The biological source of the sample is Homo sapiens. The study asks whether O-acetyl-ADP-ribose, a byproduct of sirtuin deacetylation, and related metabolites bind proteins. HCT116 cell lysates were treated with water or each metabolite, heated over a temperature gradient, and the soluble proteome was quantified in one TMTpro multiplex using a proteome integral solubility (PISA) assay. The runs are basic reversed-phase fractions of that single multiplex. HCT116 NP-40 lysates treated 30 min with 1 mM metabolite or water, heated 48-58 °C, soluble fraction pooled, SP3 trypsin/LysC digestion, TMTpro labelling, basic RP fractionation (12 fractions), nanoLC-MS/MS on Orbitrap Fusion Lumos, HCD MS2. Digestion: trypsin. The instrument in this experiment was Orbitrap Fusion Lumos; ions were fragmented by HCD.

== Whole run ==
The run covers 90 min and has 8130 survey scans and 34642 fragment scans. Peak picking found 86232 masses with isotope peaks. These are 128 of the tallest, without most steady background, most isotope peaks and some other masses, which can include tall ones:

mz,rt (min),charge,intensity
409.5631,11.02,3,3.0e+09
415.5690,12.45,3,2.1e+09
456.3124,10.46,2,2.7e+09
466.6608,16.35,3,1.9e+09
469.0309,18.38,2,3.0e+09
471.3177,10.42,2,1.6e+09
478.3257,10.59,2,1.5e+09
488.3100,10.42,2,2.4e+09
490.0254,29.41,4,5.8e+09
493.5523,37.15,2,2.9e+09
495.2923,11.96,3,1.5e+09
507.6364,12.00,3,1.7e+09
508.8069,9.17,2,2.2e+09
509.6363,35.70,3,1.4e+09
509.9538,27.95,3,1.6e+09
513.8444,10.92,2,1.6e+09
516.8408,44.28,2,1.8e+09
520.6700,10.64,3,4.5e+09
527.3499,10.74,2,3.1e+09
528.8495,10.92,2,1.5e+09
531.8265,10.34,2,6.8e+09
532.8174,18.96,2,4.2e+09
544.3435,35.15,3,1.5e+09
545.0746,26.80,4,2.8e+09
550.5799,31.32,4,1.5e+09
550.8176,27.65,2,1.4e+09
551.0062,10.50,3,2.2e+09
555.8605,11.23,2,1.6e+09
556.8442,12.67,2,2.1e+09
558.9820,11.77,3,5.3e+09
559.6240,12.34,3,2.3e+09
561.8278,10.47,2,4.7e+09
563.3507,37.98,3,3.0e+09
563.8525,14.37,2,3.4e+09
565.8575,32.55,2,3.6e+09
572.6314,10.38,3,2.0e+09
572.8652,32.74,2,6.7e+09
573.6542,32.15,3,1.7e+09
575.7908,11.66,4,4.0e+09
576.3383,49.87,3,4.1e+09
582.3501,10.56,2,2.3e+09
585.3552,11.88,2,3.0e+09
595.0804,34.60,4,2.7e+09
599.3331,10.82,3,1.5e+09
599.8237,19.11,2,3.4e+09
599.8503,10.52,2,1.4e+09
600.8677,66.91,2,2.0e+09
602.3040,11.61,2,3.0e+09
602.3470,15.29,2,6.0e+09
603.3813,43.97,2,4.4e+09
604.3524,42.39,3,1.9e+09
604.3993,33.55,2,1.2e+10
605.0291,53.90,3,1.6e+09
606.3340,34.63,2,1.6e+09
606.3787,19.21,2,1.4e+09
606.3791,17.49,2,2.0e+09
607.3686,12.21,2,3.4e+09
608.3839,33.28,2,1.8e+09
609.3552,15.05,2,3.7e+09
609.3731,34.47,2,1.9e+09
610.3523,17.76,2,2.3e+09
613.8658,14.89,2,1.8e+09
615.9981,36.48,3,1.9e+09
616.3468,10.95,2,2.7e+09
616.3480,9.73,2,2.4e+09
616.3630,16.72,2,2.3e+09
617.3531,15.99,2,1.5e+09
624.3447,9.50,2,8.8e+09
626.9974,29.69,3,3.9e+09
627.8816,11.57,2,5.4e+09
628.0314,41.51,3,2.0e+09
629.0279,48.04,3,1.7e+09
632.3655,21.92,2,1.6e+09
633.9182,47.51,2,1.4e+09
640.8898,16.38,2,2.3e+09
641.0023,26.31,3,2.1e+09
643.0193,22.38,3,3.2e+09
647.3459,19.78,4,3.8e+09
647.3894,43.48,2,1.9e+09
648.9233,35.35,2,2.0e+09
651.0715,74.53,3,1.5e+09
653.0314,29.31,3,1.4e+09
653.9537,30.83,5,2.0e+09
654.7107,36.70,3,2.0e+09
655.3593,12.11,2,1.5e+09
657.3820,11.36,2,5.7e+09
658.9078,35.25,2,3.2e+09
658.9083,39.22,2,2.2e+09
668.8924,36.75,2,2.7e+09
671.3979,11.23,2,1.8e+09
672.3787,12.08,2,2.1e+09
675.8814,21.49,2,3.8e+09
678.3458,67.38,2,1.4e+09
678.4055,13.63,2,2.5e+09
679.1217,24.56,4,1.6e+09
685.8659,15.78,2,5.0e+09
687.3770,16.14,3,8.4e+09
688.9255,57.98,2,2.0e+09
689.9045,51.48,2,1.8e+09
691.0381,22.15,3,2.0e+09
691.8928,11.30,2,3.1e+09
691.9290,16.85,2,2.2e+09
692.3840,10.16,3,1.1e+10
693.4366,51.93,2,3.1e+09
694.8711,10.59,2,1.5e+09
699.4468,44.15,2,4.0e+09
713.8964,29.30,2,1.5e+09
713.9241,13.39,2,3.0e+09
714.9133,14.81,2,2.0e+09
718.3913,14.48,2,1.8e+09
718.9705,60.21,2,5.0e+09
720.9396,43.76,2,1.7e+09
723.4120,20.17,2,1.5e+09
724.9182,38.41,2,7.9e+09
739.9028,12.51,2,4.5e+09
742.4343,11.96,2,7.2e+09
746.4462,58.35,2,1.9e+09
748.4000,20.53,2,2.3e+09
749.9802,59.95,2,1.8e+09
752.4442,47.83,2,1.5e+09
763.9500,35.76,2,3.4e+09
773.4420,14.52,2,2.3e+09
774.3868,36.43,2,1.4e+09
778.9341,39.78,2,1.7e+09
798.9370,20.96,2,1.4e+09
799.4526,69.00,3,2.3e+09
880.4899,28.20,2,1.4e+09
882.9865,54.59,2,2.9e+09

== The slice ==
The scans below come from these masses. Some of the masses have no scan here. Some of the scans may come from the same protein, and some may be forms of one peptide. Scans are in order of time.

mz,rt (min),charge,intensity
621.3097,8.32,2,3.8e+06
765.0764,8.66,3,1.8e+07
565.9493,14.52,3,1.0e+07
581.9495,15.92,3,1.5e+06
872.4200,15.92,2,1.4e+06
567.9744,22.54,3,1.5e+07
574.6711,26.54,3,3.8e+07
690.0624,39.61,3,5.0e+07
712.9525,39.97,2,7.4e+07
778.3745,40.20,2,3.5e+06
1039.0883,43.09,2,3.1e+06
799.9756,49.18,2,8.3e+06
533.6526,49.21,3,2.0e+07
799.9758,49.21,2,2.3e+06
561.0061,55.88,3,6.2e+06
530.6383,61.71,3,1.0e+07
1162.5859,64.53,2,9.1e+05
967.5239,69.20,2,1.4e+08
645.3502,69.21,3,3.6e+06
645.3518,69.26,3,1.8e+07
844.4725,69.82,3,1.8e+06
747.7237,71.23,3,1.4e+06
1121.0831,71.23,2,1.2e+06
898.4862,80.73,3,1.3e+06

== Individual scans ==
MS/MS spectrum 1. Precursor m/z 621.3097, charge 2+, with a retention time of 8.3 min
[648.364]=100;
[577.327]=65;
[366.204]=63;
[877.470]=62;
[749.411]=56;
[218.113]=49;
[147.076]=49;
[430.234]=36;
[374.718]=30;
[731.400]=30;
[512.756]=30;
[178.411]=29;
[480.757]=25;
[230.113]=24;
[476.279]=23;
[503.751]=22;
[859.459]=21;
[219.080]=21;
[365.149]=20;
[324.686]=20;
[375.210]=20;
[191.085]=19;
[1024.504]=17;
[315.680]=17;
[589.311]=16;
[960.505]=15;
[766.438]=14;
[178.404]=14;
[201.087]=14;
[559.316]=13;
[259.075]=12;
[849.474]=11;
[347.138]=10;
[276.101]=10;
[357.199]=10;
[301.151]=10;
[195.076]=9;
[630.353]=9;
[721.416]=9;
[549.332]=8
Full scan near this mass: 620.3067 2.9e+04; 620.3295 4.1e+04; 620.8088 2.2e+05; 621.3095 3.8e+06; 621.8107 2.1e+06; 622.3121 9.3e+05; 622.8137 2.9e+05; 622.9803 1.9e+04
Potential peptides:
* [+304.2071]-GNTATQM[+15.9949]AQ [confident]
From: Serpin B9 (SERPINB9, P50453)
Fragment ions: 147.08 -> y1 +Q; 218.11 -> y2 +A; 365.15 -> y3 +M[+15.9949]; 476.28 -> b2 +[+304.2071]-GN; 577.33 -> b3 +T; 648.36 -> b4 +A; 749.41 -> b5 +T; 877.47 -> b6 +Q; 1024.50 -> b7 +M[+15.9949]; 201.09 -> y2-NH3; 301.15 -> y3-CH4SO; 347.14 -> y3-H2O; 559.32 -> b3-H2O; 630.35 -> b4-H2O; 731.40 -> b5-H2O; 859.46 -> b6-H2O; 960.51 -> b7-CH4SO; 549.33 -> a3; 721.42 -> a5; 849.47 -> a6; 589.31 -> parent-CH4SO(2+); 191.09 -> M[+15.9949]A-CO internal; 219.08 -> M[+15.9949]A internal; 230.11 -> TQ internal; 276.10 -> QM[+15.9949] internal

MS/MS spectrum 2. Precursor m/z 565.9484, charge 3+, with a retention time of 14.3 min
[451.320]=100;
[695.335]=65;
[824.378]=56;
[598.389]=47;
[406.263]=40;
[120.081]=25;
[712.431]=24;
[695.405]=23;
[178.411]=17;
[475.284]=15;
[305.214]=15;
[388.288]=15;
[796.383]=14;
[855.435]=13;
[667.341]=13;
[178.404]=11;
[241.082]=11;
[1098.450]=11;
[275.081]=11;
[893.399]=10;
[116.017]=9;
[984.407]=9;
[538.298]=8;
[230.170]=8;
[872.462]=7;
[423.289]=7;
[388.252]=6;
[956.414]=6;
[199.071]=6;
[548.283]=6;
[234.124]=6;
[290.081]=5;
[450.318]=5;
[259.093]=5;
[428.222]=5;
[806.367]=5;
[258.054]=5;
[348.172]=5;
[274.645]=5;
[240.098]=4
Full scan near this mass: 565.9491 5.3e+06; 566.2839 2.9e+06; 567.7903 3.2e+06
Potential peptides:
* [+304.2071]-TC[+57.0215]EEC[+57.0215]NFK[+304.2071] [confident]
From: Integrin beta-4 (ITGB4, P16144)
Fragment ions: 451.32 -> y1 +K[+304.2071]; 598.39 -> y2 +F; 712.43 -> y3 +N; 872.46 -> y4 +C[+57.0215]; 406.26 -> b1 +[+304.2071]-T; 695.34 -> b3 +C[+57.0215]E; 824.38 -> b4 +E; 984.41 -> b5 +C[+57.0215]; 1098.45 -> b6 +N; 695.41 -> y3-NH3; 855.44 -> y4-NH3; 428.22 -> y4-NH3(2+); 548.28 -> b2-H2O; 806.37 -> b4-H2O; 538.30 -> a2; 667.34 -> a3; 796.38 -> a4; 956.41 -> a5; 241.08 -> EE-H2O internal; 259.09 -> EE internal; 275.08 -> C[+57.0215]N internal; 290.08 -> C[+57.0215]E internal; 120.08 -> imm F; 305.21 -> cleaved tag

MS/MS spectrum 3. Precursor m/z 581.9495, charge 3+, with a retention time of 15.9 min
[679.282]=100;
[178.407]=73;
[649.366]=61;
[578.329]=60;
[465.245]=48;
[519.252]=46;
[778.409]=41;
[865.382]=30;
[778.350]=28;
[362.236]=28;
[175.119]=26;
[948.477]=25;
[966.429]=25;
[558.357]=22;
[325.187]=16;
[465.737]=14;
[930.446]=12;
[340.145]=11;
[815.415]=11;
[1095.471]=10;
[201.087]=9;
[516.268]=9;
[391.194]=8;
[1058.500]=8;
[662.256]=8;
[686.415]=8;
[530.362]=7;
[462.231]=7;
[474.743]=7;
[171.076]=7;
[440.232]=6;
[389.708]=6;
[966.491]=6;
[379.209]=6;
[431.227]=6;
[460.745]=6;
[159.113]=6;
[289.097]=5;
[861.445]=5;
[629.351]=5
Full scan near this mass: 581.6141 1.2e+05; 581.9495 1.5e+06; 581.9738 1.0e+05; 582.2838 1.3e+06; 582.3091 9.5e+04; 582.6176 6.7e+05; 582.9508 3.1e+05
Potential peptides:
* [+304.2071]-C[+57.0215]LAETSVC[+57.0215]GATDR [confident]
From: PDZ domain-containing protein 8 (PDZD8, Q8NEN9)
Fragment ions: 175.12 -> y1 +R; 391.19 -> y3 +TD; 462.23 -> y4 +A; 519.25 -> y5 +G; 679.28 -> y6 +C[+57.0215]; 340.15 -> y6(2+); 778.35 -> y7 +V; 865.38 -> y8 +S; 966.43 -> y9 +T; 1095.47 -> y10 +E; 465.25 -> b1 +[+304.2071]-C[+57.0215]; 578.33 -> b2 +L; 649.37 -> b3 +A; 778.41 -> b4 +E; 966.49 -> b6 +TS; 662.26 -> y6-NH3; 861.45 -> b5-H2O; 948.48 -> b6-H2O; 201.09 -> AE internal; 289.10 -> C[+57.0215]GA internal

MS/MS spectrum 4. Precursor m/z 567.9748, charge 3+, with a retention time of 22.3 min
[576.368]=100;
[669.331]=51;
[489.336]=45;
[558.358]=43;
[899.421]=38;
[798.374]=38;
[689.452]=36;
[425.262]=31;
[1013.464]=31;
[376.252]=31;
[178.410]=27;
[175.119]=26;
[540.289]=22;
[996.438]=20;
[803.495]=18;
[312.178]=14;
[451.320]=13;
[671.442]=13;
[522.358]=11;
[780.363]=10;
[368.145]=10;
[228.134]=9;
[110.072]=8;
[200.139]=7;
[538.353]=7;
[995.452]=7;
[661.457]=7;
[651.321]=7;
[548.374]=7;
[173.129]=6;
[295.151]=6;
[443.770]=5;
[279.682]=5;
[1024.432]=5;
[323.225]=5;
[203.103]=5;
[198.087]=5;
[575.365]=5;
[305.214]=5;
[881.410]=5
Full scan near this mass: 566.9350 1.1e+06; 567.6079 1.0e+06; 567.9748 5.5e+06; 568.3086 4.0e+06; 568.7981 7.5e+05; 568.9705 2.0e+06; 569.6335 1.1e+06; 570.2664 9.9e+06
Potential peptides:
* [+304.2071]-ALSLNTEEDIHR [confident]
From: Serpin B9 (SERPINB9, P50453)
Fragment ions: 175.12 -> y1 +R; 312.18 -> y2 +H; 425.26 -> y3 +I; 540.29 -> y4 +D; 669.33 -> y5 +E; 798.37 -> y6 +E; 899.42 -> y7 +T; 1013.46 -> y8 +N; 376.25 -> b1 +[+304.2071]-A; 489.34 -> b2 +L; 576.37 -> b3 +S; 689.45 -> b4 +L; 803.50 -> b5 +N; 295.15 -> y2-NH3; 651.32 -> y5-H2O; 780.36 -> y6-H2O; 881.41 -> y7-H2O; 995.45 -> y8-H2O; 996.44 -> y8-NH3; 558.36 -> b3-H2O; 671.44 -> b4-H2O; 548.37 -> a3; 661.46 -> a4; 200.14 -> LN-CO internal; 228.13 -> LN internal; 110.07 -> imm H; 305.21 -> cleaved tag

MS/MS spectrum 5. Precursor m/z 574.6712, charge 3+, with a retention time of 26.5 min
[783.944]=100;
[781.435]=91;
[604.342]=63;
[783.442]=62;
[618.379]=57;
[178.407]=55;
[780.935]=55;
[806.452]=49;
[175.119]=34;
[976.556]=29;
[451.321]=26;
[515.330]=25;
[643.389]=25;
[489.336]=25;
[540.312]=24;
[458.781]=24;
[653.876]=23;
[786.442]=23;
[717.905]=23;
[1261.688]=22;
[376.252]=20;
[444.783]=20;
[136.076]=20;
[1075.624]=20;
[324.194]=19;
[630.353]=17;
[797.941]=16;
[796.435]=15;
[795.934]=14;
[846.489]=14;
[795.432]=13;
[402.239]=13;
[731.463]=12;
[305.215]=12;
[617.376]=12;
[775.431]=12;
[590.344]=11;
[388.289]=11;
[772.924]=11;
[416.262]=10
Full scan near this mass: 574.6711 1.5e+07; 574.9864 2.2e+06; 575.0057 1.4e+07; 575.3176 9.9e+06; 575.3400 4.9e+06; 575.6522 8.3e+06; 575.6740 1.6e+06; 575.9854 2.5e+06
Potential peptides:
* [+304.2071]-RGEVGIYQVQLR [confident]
From: Integrin beta-4 (ITGB4, P16144)
Fragment ions: 175.12 -> y1 +R; 416.26 -> y3 +QL; 515.33 -> y4 +V; 643.39 -> y5 +Q; 806.45 -> y6 +Y; 976.56 -> y8 +GI; 1075.62 -> y9 +V; 1261.69 -> y11 +GE; 324.19 -> b3(2+) +[+304.2071]-RGE; 402.24 -> b5(2+) +VG; 458.78 -> b6(2+) +I; 540.31 -> b7(2+) +Y; 604.34 -> b8(2+) +Q; 653.88 -> b9(2+) +V; 717.91 -> b10(2+) +Q; 630.35 -> b3-NH3; 786.44 -> b5-NH3; 136.08 -> imm Y; 305.22 -> cleaved tag

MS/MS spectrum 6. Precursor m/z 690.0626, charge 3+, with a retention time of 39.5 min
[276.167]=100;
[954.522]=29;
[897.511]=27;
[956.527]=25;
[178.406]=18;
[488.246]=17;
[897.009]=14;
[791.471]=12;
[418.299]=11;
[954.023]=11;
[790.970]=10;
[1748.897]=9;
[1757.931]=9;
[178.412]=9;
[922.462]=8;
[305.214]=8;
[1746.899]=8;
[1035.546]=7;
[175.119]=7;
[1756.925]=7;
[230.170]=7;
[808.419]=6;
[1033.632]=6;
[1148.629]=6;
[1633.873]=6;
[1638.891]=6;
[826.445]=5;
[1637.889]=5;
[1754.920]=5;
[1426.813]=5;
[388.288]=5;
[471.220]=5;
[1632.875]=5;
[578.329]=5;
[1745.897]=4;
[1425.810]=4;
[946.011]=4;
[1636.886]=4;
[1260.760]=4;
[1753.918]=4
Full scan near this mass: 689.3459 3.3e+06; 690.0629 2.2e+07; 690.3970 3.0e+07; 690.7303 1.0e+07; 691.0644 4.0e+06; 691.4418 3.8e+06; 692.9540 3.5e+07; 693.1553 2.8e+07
Potential peptides:
* [+304.2071]-LC[+57.0215]TENLLK[+304.2071]PDTR [confident]
From: Integrin beta-4 (ITGB4, P16144)
Fragment ions: 175.12 -> y1 +R; 276.17 -> y2 +T; 488.25 -> y4 +PD; 1033.63 -> y6 +LK[+304.2071]; 1260.76 -> y8 +NL; 418.30 -> b1 +[+304.2071]-L; 578.33 -> b2 +C[+57.0215]; 808.42 -> b4 +TE; 922.46 -> b5 +N; 1035.55 -> b6 +L; 1148.63 -> b7 +L; 790.97 -> b8(2+) +K[+304.2071]; 897.01 -> b10(2+) +PD; 471.22 -> y4-NH3; 1632.88 -> y11-H2O; 305.21 -> cleaved tag; 791.47 -> b8(2+) M+1; 897.51 -> b10(2+) M+1; 1633.87 -> y11-H2O M+1

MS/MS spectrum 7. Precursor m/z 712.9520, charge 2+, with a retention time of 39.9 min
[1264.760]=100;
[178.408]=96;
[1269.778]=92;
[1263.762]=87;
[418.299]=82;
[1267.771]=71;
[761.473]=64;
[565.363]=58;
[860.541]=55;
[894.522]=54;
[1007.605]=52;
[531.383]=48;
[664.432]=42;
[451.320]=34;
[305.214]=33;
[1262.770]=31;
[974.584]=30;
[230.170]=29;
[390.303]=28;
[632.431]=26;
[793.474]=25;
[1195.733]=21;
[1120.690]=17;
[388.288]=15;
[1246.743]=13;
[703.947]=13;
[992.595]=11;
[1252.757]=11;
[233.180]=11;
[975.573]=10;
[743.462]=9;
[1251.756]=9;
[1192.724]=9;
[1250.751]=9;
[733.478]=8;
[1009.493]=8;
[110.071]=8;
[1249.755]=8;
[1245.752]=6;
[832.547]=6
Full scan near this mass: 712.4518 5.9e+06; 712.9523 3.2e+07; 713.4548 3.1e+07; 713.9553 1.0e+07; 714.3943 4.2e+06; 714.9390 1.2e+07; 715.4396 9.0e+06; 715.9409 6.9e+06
Potential peptides:
* [+304.2071]-LLTEVNK[+304.2071] [confident]
From: Serpin B9 (SERPINB9, P50453) (or a close relative)
Fragment ions: 451.32 -> y1 +K[+304.2071]; 565.36 -> y2 +N; 664.43 -> y3 +V; 793.47 -> y4 +E; 894.52 -> y5 +T; 1007.61 -> y6 +L; 418.30 -> b1 +[+304.2071]-L; 531.38 -> b2 +L; 632.43 -> b3 +T; 761.47 -> b4 +E; 860.54 -> b5 +V; 974.58 -> b6 +N; 743.46 -> b4-H2O; 390.30 -> a1; 733.48 -> a4; 832.55 -> a5; 703.95 -> parent-H2O(2+); 305.21 -> cleaved tag

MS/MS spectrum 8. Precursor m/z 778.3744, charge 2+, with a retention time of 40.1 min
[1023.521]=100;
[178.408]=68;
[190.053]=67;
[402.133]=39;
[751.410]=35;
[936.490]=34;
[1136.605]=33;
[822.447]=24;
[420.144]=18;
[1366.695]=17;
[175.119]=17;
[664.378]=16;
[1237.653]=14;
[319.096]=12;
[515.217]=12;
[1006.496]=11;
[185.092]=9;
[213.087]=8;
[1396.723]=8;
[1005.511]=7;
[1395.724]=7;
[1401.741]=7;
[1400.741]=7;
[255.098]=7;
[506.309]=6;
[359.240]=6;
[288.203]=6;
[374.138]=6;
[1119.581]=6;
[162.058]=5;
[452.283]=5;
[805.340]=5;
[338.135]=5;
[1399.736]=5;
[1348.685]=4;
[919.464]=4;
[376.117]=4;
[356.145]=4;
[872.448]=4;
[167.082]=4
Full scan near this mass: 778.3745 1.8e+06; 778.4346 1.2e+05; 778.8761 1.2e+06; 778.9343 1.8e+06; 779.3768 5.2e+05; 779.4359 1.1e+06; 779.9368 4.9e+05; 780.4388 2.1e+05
Potential peptides:
* [+42.0106]-M[+15.9949]ETLSNASGTFAIR [confident]
From: Serpin B9 (SERPINB9, P50453)
Fragment ions: 175.12 -> y1 +R; 288.20 -> y2 +I; 359.24 -> y3 +A; 506.31 -> y4 +F; 664.38 -> y6 +GT; 751.41 -> y7 +S; 822.45 -> y8 +A; 936.49 -> y9 +N; 1023.52 -> y10 +S; 1136.61 -> y11 +L; 1237.65 -> y12 +T; 1366.70 -> y13 +E; 190.05 -> b1 +[+42.0106]-M[+15.9949]; 319.10 -> b2 +E; 420.14 -> b3 +T; 805.34 -> b7; 919.46 -> y9-NH3; 1005.51 -> y10-H2O; 1006.50 -> y10-NH3; 1119.58 -> y11-NH3; 1348.69 -> y13-H2O; 255.10 -> b2-CH4SO; 356.15 -> b3-CH4SO; 402.13 -> b3-H2O; 515.22 -> b4-H2O; 162.06 -> a1

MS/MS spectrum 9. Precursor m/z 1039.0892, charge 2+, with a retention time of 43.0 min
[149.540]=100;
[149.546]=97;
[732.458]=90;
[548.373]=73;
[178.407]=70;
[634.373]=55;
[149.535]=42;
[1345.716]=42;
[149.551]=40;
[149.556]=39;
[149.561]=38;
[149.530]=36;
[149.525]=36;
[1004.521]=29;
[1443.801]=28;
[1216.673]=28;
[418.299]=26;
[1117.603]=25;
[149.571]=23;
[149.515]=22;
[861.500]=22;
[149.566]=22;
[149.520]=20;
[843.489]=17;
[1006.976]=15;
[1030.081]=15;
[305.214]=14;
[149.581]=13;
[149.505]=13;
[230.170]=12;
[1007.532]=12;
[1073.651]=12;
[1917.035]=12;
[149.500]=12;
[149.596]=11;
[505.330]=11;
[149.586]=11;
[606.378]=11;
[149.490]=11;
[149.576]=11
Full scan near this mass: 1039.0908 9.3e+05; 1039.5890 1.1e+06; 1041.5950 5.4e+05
Potential peptides:
* [+304.2071]-LSEPGTDLVEPSPK[+304.2071] [confident]
From: PDZ domain-containing protein 8 (PDZD8, Q8NEN9)
Fragment ions: 548.37 -> y2 +PK[+304.2071]; 732.46 -> y4 +PS; 861.50 -> y5 +E; 1073.65 -> y7 +LV; 1443.80 -> y11; 418.30 -> b1 +[+304.2071]-L; 505.33 -> b2 +S; 634.37 -> b3 +E; 1004.52 -> b7; 1117.60 -> b8 +L; 1216.67 -> b9 +V; 1345.72 -> b10 +E; 843.49 -> y5-H2O; 606.38 -> a3; 1030.08 -> parent-H2O(2+); 305.21 -> cleaved tag

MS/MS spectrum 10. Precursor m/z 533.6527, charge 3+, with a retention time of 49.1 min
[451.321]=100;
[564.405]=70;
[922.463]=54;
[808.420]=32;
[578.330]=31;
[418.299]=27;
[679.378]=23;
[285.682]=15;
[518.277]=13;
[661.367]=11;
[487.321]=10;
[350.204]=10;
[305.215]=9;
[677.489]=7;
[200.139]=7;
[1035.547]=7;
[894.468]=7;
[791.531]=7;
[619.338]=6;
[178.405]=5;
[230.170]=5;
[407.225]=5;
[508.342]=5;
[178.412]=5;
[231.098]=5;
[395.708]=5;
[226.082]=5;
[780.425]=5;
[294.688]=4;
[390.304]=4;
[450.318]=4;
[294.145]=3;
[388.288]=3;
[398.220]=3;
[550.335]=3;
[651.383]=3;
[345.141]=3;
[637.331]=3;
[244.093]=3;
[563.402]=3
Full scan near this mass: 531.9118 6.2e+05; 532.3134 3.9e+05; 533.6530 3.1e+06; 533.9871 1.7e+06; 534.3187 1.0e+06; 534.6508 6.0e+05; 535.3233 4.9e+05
Compared with scan 6, this peptide measures about 469.23 Da lighter. Recurring here: scan 6's b1, b2, b4, b5 and b6. Shifted by that mass: that scan's y6 to 564.41 (y2 here), y8 to 791.53 (y4 here).
Potential peptides:
* [+304.2071]-LC[+57.0215]TENLLK[+304.2071] [confident]
From: Integrin beta-4 (ITGB4, P16144)
Fragment ions: 451.32 -> y1 +K[+304.2071]; 564.41 -> y2 +L; 677.49 -> y3 +L; 791.53 -> y4 +N; 418.30 -> b1 +[+304.2071]-L; 578.33 -> b2 +C[+57.0215]; 679.38 -> b3 +T; 808.42 -> b4 +E; 922.46 -> b5 +N; 1035.55 -> b6 +L; 661.37 -> b3-H2O; 390.30 -> a1; 550.34 -> a2; 651.38 -> a3; 780.43 -> a4; 894.47 -> a5; 226.08 -> EN-H2O internal; 231.10 -> TE internal; 244.09 -> EN internal; 345.14 -> TEN internal; 305.22 -> cleaved tag

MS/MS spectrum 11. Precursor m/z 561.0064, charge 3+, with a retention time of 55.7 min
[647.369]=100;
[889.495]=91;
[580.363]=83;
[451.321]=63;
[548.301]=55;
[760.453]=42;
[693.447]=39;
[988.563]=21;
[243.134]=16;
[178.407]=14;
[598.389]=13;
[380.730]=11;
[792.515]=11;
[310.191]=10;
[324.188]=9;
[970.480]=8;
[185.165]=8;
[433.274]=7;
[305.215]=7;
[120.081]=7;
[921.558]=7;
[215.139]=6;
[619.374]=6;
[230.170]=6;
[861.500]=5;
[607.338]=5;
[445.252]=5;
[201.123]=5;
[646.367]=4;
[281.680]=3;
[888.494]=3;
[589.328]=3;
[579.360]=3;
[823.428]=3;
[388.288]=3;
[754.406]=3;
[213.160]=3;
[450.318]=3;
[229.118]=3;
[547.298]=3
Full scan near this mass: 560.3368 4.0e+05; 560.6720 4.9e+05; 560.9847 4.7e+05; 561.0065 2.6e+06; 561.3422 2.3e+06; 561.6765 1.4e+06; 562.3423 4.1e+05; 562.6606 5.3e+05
Potential peptides:
* [+304.2071]-QDVIEVIEK[+304.2071] [confident]
From: DNA-directed RNA polymerase II subunit RPB1 (POLR2A, P24928)
Fragment ions: 451.32 -> y1 +K[+304.2071]; 580.36 -> y2 +E; 693.45 -> y3 +I; 792.52 -> y4 +V; 921.56 -> y5 +E; 433.27 -> b1 +[+304.2071]-Q; 548.30 -> b2 +D; 647.37 -> b3 +V; 760.45 -> b4 +I; 889.50 -> b5 +E; 988.56 -> b6 +V; 281.68 -> y2-H2O(2+); 619.37 -> a3; 861.50 -> a5; 185.17 -> VI-CO internal; 201.12 -> EV-CO internal; 213.16 -> VI internal; 215.14 -> IE-CO internal; 229.12 -> EV internal; 243.13 -> IE internal; 305.22 -> cleaved tag

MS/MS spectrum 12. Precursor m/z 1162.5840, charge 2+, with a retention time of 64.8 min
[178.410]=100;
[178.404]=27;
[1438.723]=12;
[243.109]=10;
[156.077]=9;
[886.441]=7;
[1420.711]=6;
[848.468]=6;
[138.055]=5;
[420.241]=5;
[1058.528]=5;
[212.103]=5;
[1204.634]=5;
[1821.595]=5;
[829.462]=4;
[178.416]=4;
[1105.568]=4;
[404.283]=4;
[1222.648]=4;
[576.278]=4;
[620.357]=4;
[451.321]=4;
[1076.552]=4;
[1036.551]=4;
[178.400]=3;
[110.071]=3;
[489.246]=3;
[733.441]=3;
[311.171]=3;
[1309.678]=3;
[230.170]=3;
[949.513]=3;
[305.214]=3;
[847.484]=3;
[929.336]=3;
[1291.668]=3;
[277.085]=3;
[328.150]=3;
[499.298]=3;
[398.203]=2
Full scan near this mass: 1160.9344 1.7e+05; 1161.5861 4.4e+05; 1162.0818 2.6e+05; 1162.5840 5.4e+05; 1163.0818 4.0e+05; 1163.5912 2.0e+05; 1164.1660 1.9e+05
Potential peptides:
* [+304.2071]-DSLLDTSSVSEPNVSFVSH [confident]
From: General transcription factor 3C polypeptide 1 (GTF3C1, Q12789)
Fragment ions: 156.08 -> y1 +H; 243.11 -> y2 +S; 489.25 -> y4 +FV; 576.28 -> y5 +S; 886.44 -> y8 +PNV; 420.24 -> b1 +[+304.2071]-D; 620.36 -> b3 +SL; 733.44 -> b4 +L; 848.47 -> b5 +D; 949.51 -> b6 +T; 1036.55 -> b7 +S; 1222.65 -> b9 +SV; 1309.68 -> b10 +S; 1438.72 -> b11 +E; 1105.57 -> b8-H2O; 1204.63 -> b9-H2O; 1291.67 -> b10-H2O; 1420.71 -> b11-H2O; 311.17 -> PNV internal; 398.20 -> PNVS internal; 110.07 -> imm H; 305.21 -> cleaved tag

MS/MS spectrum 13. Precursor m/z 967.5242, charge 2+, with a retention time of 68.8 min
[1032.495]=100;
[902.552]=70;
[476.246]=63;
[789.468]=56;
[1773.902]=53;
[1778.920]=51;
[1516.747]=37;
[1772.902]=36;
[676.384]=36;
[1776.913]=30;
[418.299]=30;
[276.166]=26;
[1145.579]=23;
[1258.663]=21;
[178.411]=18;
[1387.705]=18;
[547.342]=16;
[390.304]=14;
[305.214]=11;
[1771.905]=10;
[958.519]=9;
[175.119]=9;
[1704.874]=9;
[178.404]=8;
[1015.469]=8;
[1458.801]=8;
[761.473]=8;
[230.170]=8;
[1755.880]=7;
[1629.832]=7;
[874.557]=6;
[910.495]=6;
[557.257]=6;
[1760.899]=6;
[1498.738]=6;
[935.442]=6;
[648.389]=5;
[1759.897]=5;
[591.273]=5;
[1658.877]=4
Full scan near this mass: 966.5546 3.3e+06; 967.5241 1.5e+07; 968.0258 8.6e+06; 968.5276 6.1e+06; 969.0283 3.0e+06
Potential peptides:
* [+304.2071]-IEELLPGSSIDAETR [confident]
From: Serpin B9 (SERPINB9, P50453)
Fragment ions: 175.12 -> y1 +R; 276.17 -> y2 +T; 476.25 -> y4 +AE; 591.27 -> y5 +D; 935.44 -> y9; 1032.50 -> y10 +P; 1145.58 -> y11 +L; 1258.66 -> y12 +L; 1387.71 -> y13 +E; 1516.75 -> y14 +E; 418.30 -> b1 +[+304.2071]-I; 547.34 -> b2 +E; 676.38 -> b3 +E; 789.47 -> b4 +L; 902.55 -> b5 +L; 1458.80 -> b11; 1658.88 -> b13 +AE; 1015.47 -> y10-NH3; 1498.74 -> y14-H2O; 390.30 -> a1; 648.39 -> a3; 761.47 -> a4; 874.56 -> a5; 958.52 -> parent-H2O(2+); 557.26 -> PGSSID internal; 305.21 -> cleaved tag

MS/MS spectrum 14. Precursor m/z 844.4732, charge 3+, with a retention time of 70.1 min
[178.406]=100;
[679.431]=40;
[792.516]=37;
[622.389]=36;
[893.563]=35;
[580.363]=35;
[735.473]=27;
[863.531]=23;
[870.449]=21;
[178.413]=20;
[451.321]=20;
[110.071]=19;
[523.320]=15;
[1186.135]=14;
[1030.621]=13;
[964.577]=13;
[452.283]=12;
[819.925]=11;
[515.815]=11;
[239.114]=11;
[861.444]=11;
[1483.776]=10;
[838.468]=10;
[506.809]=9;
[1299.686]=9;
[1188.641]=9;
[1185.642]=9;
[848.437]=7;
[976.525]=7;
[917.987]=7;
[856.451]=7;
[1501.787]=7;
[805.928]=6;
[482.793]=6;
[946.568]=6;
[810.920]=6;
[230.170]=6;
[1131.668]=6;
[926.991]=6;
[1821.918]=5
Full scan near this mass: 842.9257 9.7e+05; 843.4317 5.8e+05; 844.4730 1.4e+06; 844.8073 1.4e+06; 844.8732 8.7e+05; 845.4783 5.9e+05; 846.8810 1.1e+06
Potential peptides:
* [+304.2071]-FAVLQTYGDTTHTLVEK[+304.2071] [confident]
From: 4-hydroxyphenylpyruvate dioxygenase (HPD, P32754)
Fragment ions: 451.32 -> y1 +K[+304.2071]; 580.36 -> y2 +E; 679.43 -> y3 +V; 792.52 -> y4 +L; 893.56 -> y5 +T; 1030.62 -> y6 +H; 515.82 -> y6(2+); 1131.67 -> y7 +T; 452.28 -> b1 +[+304.2071]-F; 523.32 -> b2 +A; 622.39 -> b3 +V; 735.47 -> b4 +L; 863.53 -> b5 +Q; 964.58 -> b6 +T; 1299.69 -> b9 +YGD; 1501.79 -> b11 +TT; 819.93 -> b12(2+) +H; 870.45 -> b13(2+) +T; 926.99 -> b14(2+) +L; 976.53 -> b15(2+) +V; 506.81 -> y6-H2O(2+); 946.57 -> b6-H2O; 1483.78 -> b11-H2O; 810.92 -> b12-H2O(2+); 861.44 -> b13-H2O(2+); 917.99 -> b14-H2O(2+); 838.47 -> parent-H2O(3+); 239.11 -> TH internal; 110.07 -> imm H

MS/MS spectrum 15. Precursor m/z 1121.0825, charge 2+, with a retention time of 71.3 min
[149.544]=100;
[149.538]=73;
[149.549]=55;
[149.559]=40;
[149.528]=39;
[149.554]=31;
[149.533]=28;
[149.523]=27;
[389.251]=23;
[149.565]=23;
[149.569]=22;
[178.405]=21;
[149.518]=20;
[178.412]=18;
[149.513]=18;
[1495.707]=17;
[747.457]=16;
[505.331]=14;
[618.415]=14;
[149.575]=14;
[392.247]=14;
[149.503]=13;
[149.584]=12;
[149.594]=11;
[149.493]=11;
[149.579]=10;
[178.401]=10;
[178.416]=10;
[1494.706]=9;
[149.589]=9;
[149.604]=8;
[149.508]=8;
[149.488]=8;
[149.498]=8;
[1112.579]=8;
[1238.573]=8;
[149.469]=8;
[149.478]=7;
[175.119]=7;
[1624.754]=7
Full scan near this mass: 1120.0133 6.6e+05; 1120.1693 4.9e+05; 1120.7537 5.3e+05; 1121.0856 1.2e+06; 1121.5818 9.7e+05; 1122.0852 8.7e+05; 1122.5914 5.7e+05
Potential peptides:
* [+304.2071]-SLLEGSIDPTQYEDTLR [probable]
From: Paired amphipathic helix protein Sin3b (SIN3B, O75182)
Fragment ions: 175.12 -> y1 +R; 389.25 -> y3 +TL; 1494.71 -> y13; 392.25 -> b1 +[+304.2071]-S; 505.33 -> b2 +L; 618.42 -> b3 +L; 747.46 -> b4 +E; 1112.58 -> parent-NH3(2+)

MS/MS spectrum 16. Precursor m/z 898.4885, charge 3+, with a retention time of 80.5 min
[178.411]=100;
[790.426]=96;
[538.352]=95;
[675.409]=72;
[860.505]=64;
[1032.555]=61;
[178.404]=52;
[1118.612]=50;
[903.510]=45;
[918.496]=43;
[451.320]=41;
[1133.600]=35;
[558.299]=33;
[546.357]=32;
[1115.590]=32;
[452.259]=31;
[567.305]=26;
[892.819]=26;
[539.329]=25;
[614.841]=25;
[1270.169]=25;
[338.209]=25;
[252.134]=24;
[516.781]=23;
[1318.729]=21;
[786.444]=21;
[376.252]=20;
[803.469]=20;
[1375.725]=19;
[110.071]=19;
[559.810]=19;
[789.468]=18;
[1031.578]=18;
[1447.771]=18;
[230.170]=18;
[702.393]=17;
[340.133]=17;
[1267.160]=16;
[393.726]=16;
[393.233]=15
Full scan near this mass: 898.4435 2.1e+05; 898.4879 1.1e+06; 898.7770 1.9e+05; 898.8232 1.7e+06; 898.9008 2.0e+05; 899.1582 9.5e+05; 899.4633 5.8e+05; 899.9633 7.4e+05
Potential peptides:
* [+304.2071]-AGIEDIETLESLSLDQHSK[+304.2071] [confident]
From: PDZ domain-containing protein 8 (PDZD8, Q8NEN9)
Fragment ions: 451.32 -> y1 +K[+304.2071]; 538.35 -> y2 +S; 338.21 -> y3(2+) +H; 803.47 -> y4 +Q; 918.50 -> y5 +D; 1031.58 -> y6 +L; 1118.61 -> y7 +S; 559.81 -> y7(2+); 1318.73 -> y9 +SL; 1447.77 -> y10 +E; 376.25 -> b1 +[+304.2071]-A; 546.36 -> b3 +GI; 790.43 -> b5 +ED; 903.51 -> b6 +I; 1032.56 -> b7 +E; 1133.60 -> b8 +T; 1375.73 -> b10 +LE; 786.44 -> y4-NH3; 393.23 -> y4-H2O(2+); 393.73 -> y4-NH3(2+); 1115.59 -> b8-H2O; 892.82 -> parent-NH3(3+); 110.07 -> imm H

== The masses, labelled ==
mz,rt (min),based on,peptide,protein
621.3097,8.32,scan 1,[+304.2071]-GNTATQM[+15.9949]AQ,SERPINB9
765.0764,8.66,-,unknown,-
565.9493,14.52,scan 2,[+304.2071]-TC[+57.0215]EEC[+57.0215]NFK[+304.2071],ITGB4
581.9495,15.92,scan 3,[+304.2071]-C[+57.0215]LAETSVC[+57.0215]GATDR,PDZD8
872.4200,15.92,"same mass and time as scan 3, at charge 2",[+304.2071]-C[+57.0215]LAETSVC[+57.0215]GATDR,PDZD8
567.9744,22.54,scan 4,[+304.2071]-ALSLNTEEDIHR,SERPINB9
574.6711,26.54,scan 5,[+304.2071]-RGEVGIYQVQLR,ITGB4
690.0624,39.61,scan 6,[+304.2071]-LC[+57.0215]TENLLK[+304.2071]PDTR,ITGB4
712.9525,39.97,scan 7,[+304.2071]-LLTEVNK[+304.2071],SERPINB9 (or a close relative)
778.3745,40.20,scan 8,[+42.0106]-M[+15.9949]ETLSNASGTFAIR,SERPINB9
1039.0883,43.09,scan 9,[+304.2071]-LSEPGTDLVEPSPK[+304.2071],PDZD8
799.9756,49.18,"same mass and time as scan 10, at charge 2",[+304.2071]-LC[+57.0215]TENLLK[+304.2071],ITGB4
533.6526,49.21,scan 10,[+304.2071]-LC[+57.0215]TENLLK[+304.2071],ITGB4
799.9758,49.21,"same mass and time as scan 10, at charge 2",[+304.2071]-LC[+57.0215]TENLLK[+304.2071],ITGB4
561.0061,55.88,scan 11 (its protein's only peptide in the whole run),[+304.2071]-QDVIEVIEK[+304.2071],POLR2A (rests on one peptide)
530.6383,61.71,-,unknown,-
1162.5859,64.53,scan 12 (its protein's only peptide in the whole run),[+304.2071]-DSLLDTSSVSEPNVSFVSH,GTF3C1 (rests on one peptide)
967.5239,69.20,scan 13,[+304.2071]-IEELLPGSSIDAETR,SERPINB9
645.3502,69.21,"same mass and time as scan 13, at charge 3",[+304.2071]-IEELLPGSSIDAETR,SERPINB9
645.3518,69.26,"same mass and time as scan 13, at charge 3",[+304.2071]-IEELLPGSSIDAETR,SERPINB9
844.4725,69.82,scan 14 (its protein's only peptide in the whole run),[+304.2071]-FAVLQTYGDTTHTLVEK[+304.2071],HPD (rests on one peptide)
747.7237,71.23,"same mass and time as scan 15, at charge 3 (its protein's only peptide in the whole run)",[+304.2071]-SLLEGSIDPTQYEDTLR,SIN3B (rests on one peptide)
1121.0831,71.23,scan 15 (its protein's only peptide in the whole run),[+304.2071]-SLLEGSIDPTQYEDTLR,SIN3B (rests on one peptide)
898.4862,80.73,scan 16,[+304.2071]-AGIEDIETLESLSLDQHSK[+304.2071],PDZD8

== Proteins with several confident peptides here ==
- Scans 1, 4, 7, 8 and 13: 5 peptides of Serpin B9 (SERPINB9, P50453). These scans cover residues 1-14, 48-68, 73-79 and 144-158 of its 376 residues. 1 of the peptides could also come from a close relative.
- Scans 2, 5, 6 and 10: 4 peptides of Integrin beta-4 (ITGB4, P16144). These scans cover residues 402-413, 647-654 and 827-838 of its 1822 residues.
- Scans 3, 9 and 16: 3 peptides of PDZ domain-containing protein 8 (PDZD8, Q8NEN9). These scans cover residues 884-896, 956-969 and 1096-1114 of its 1154 residues.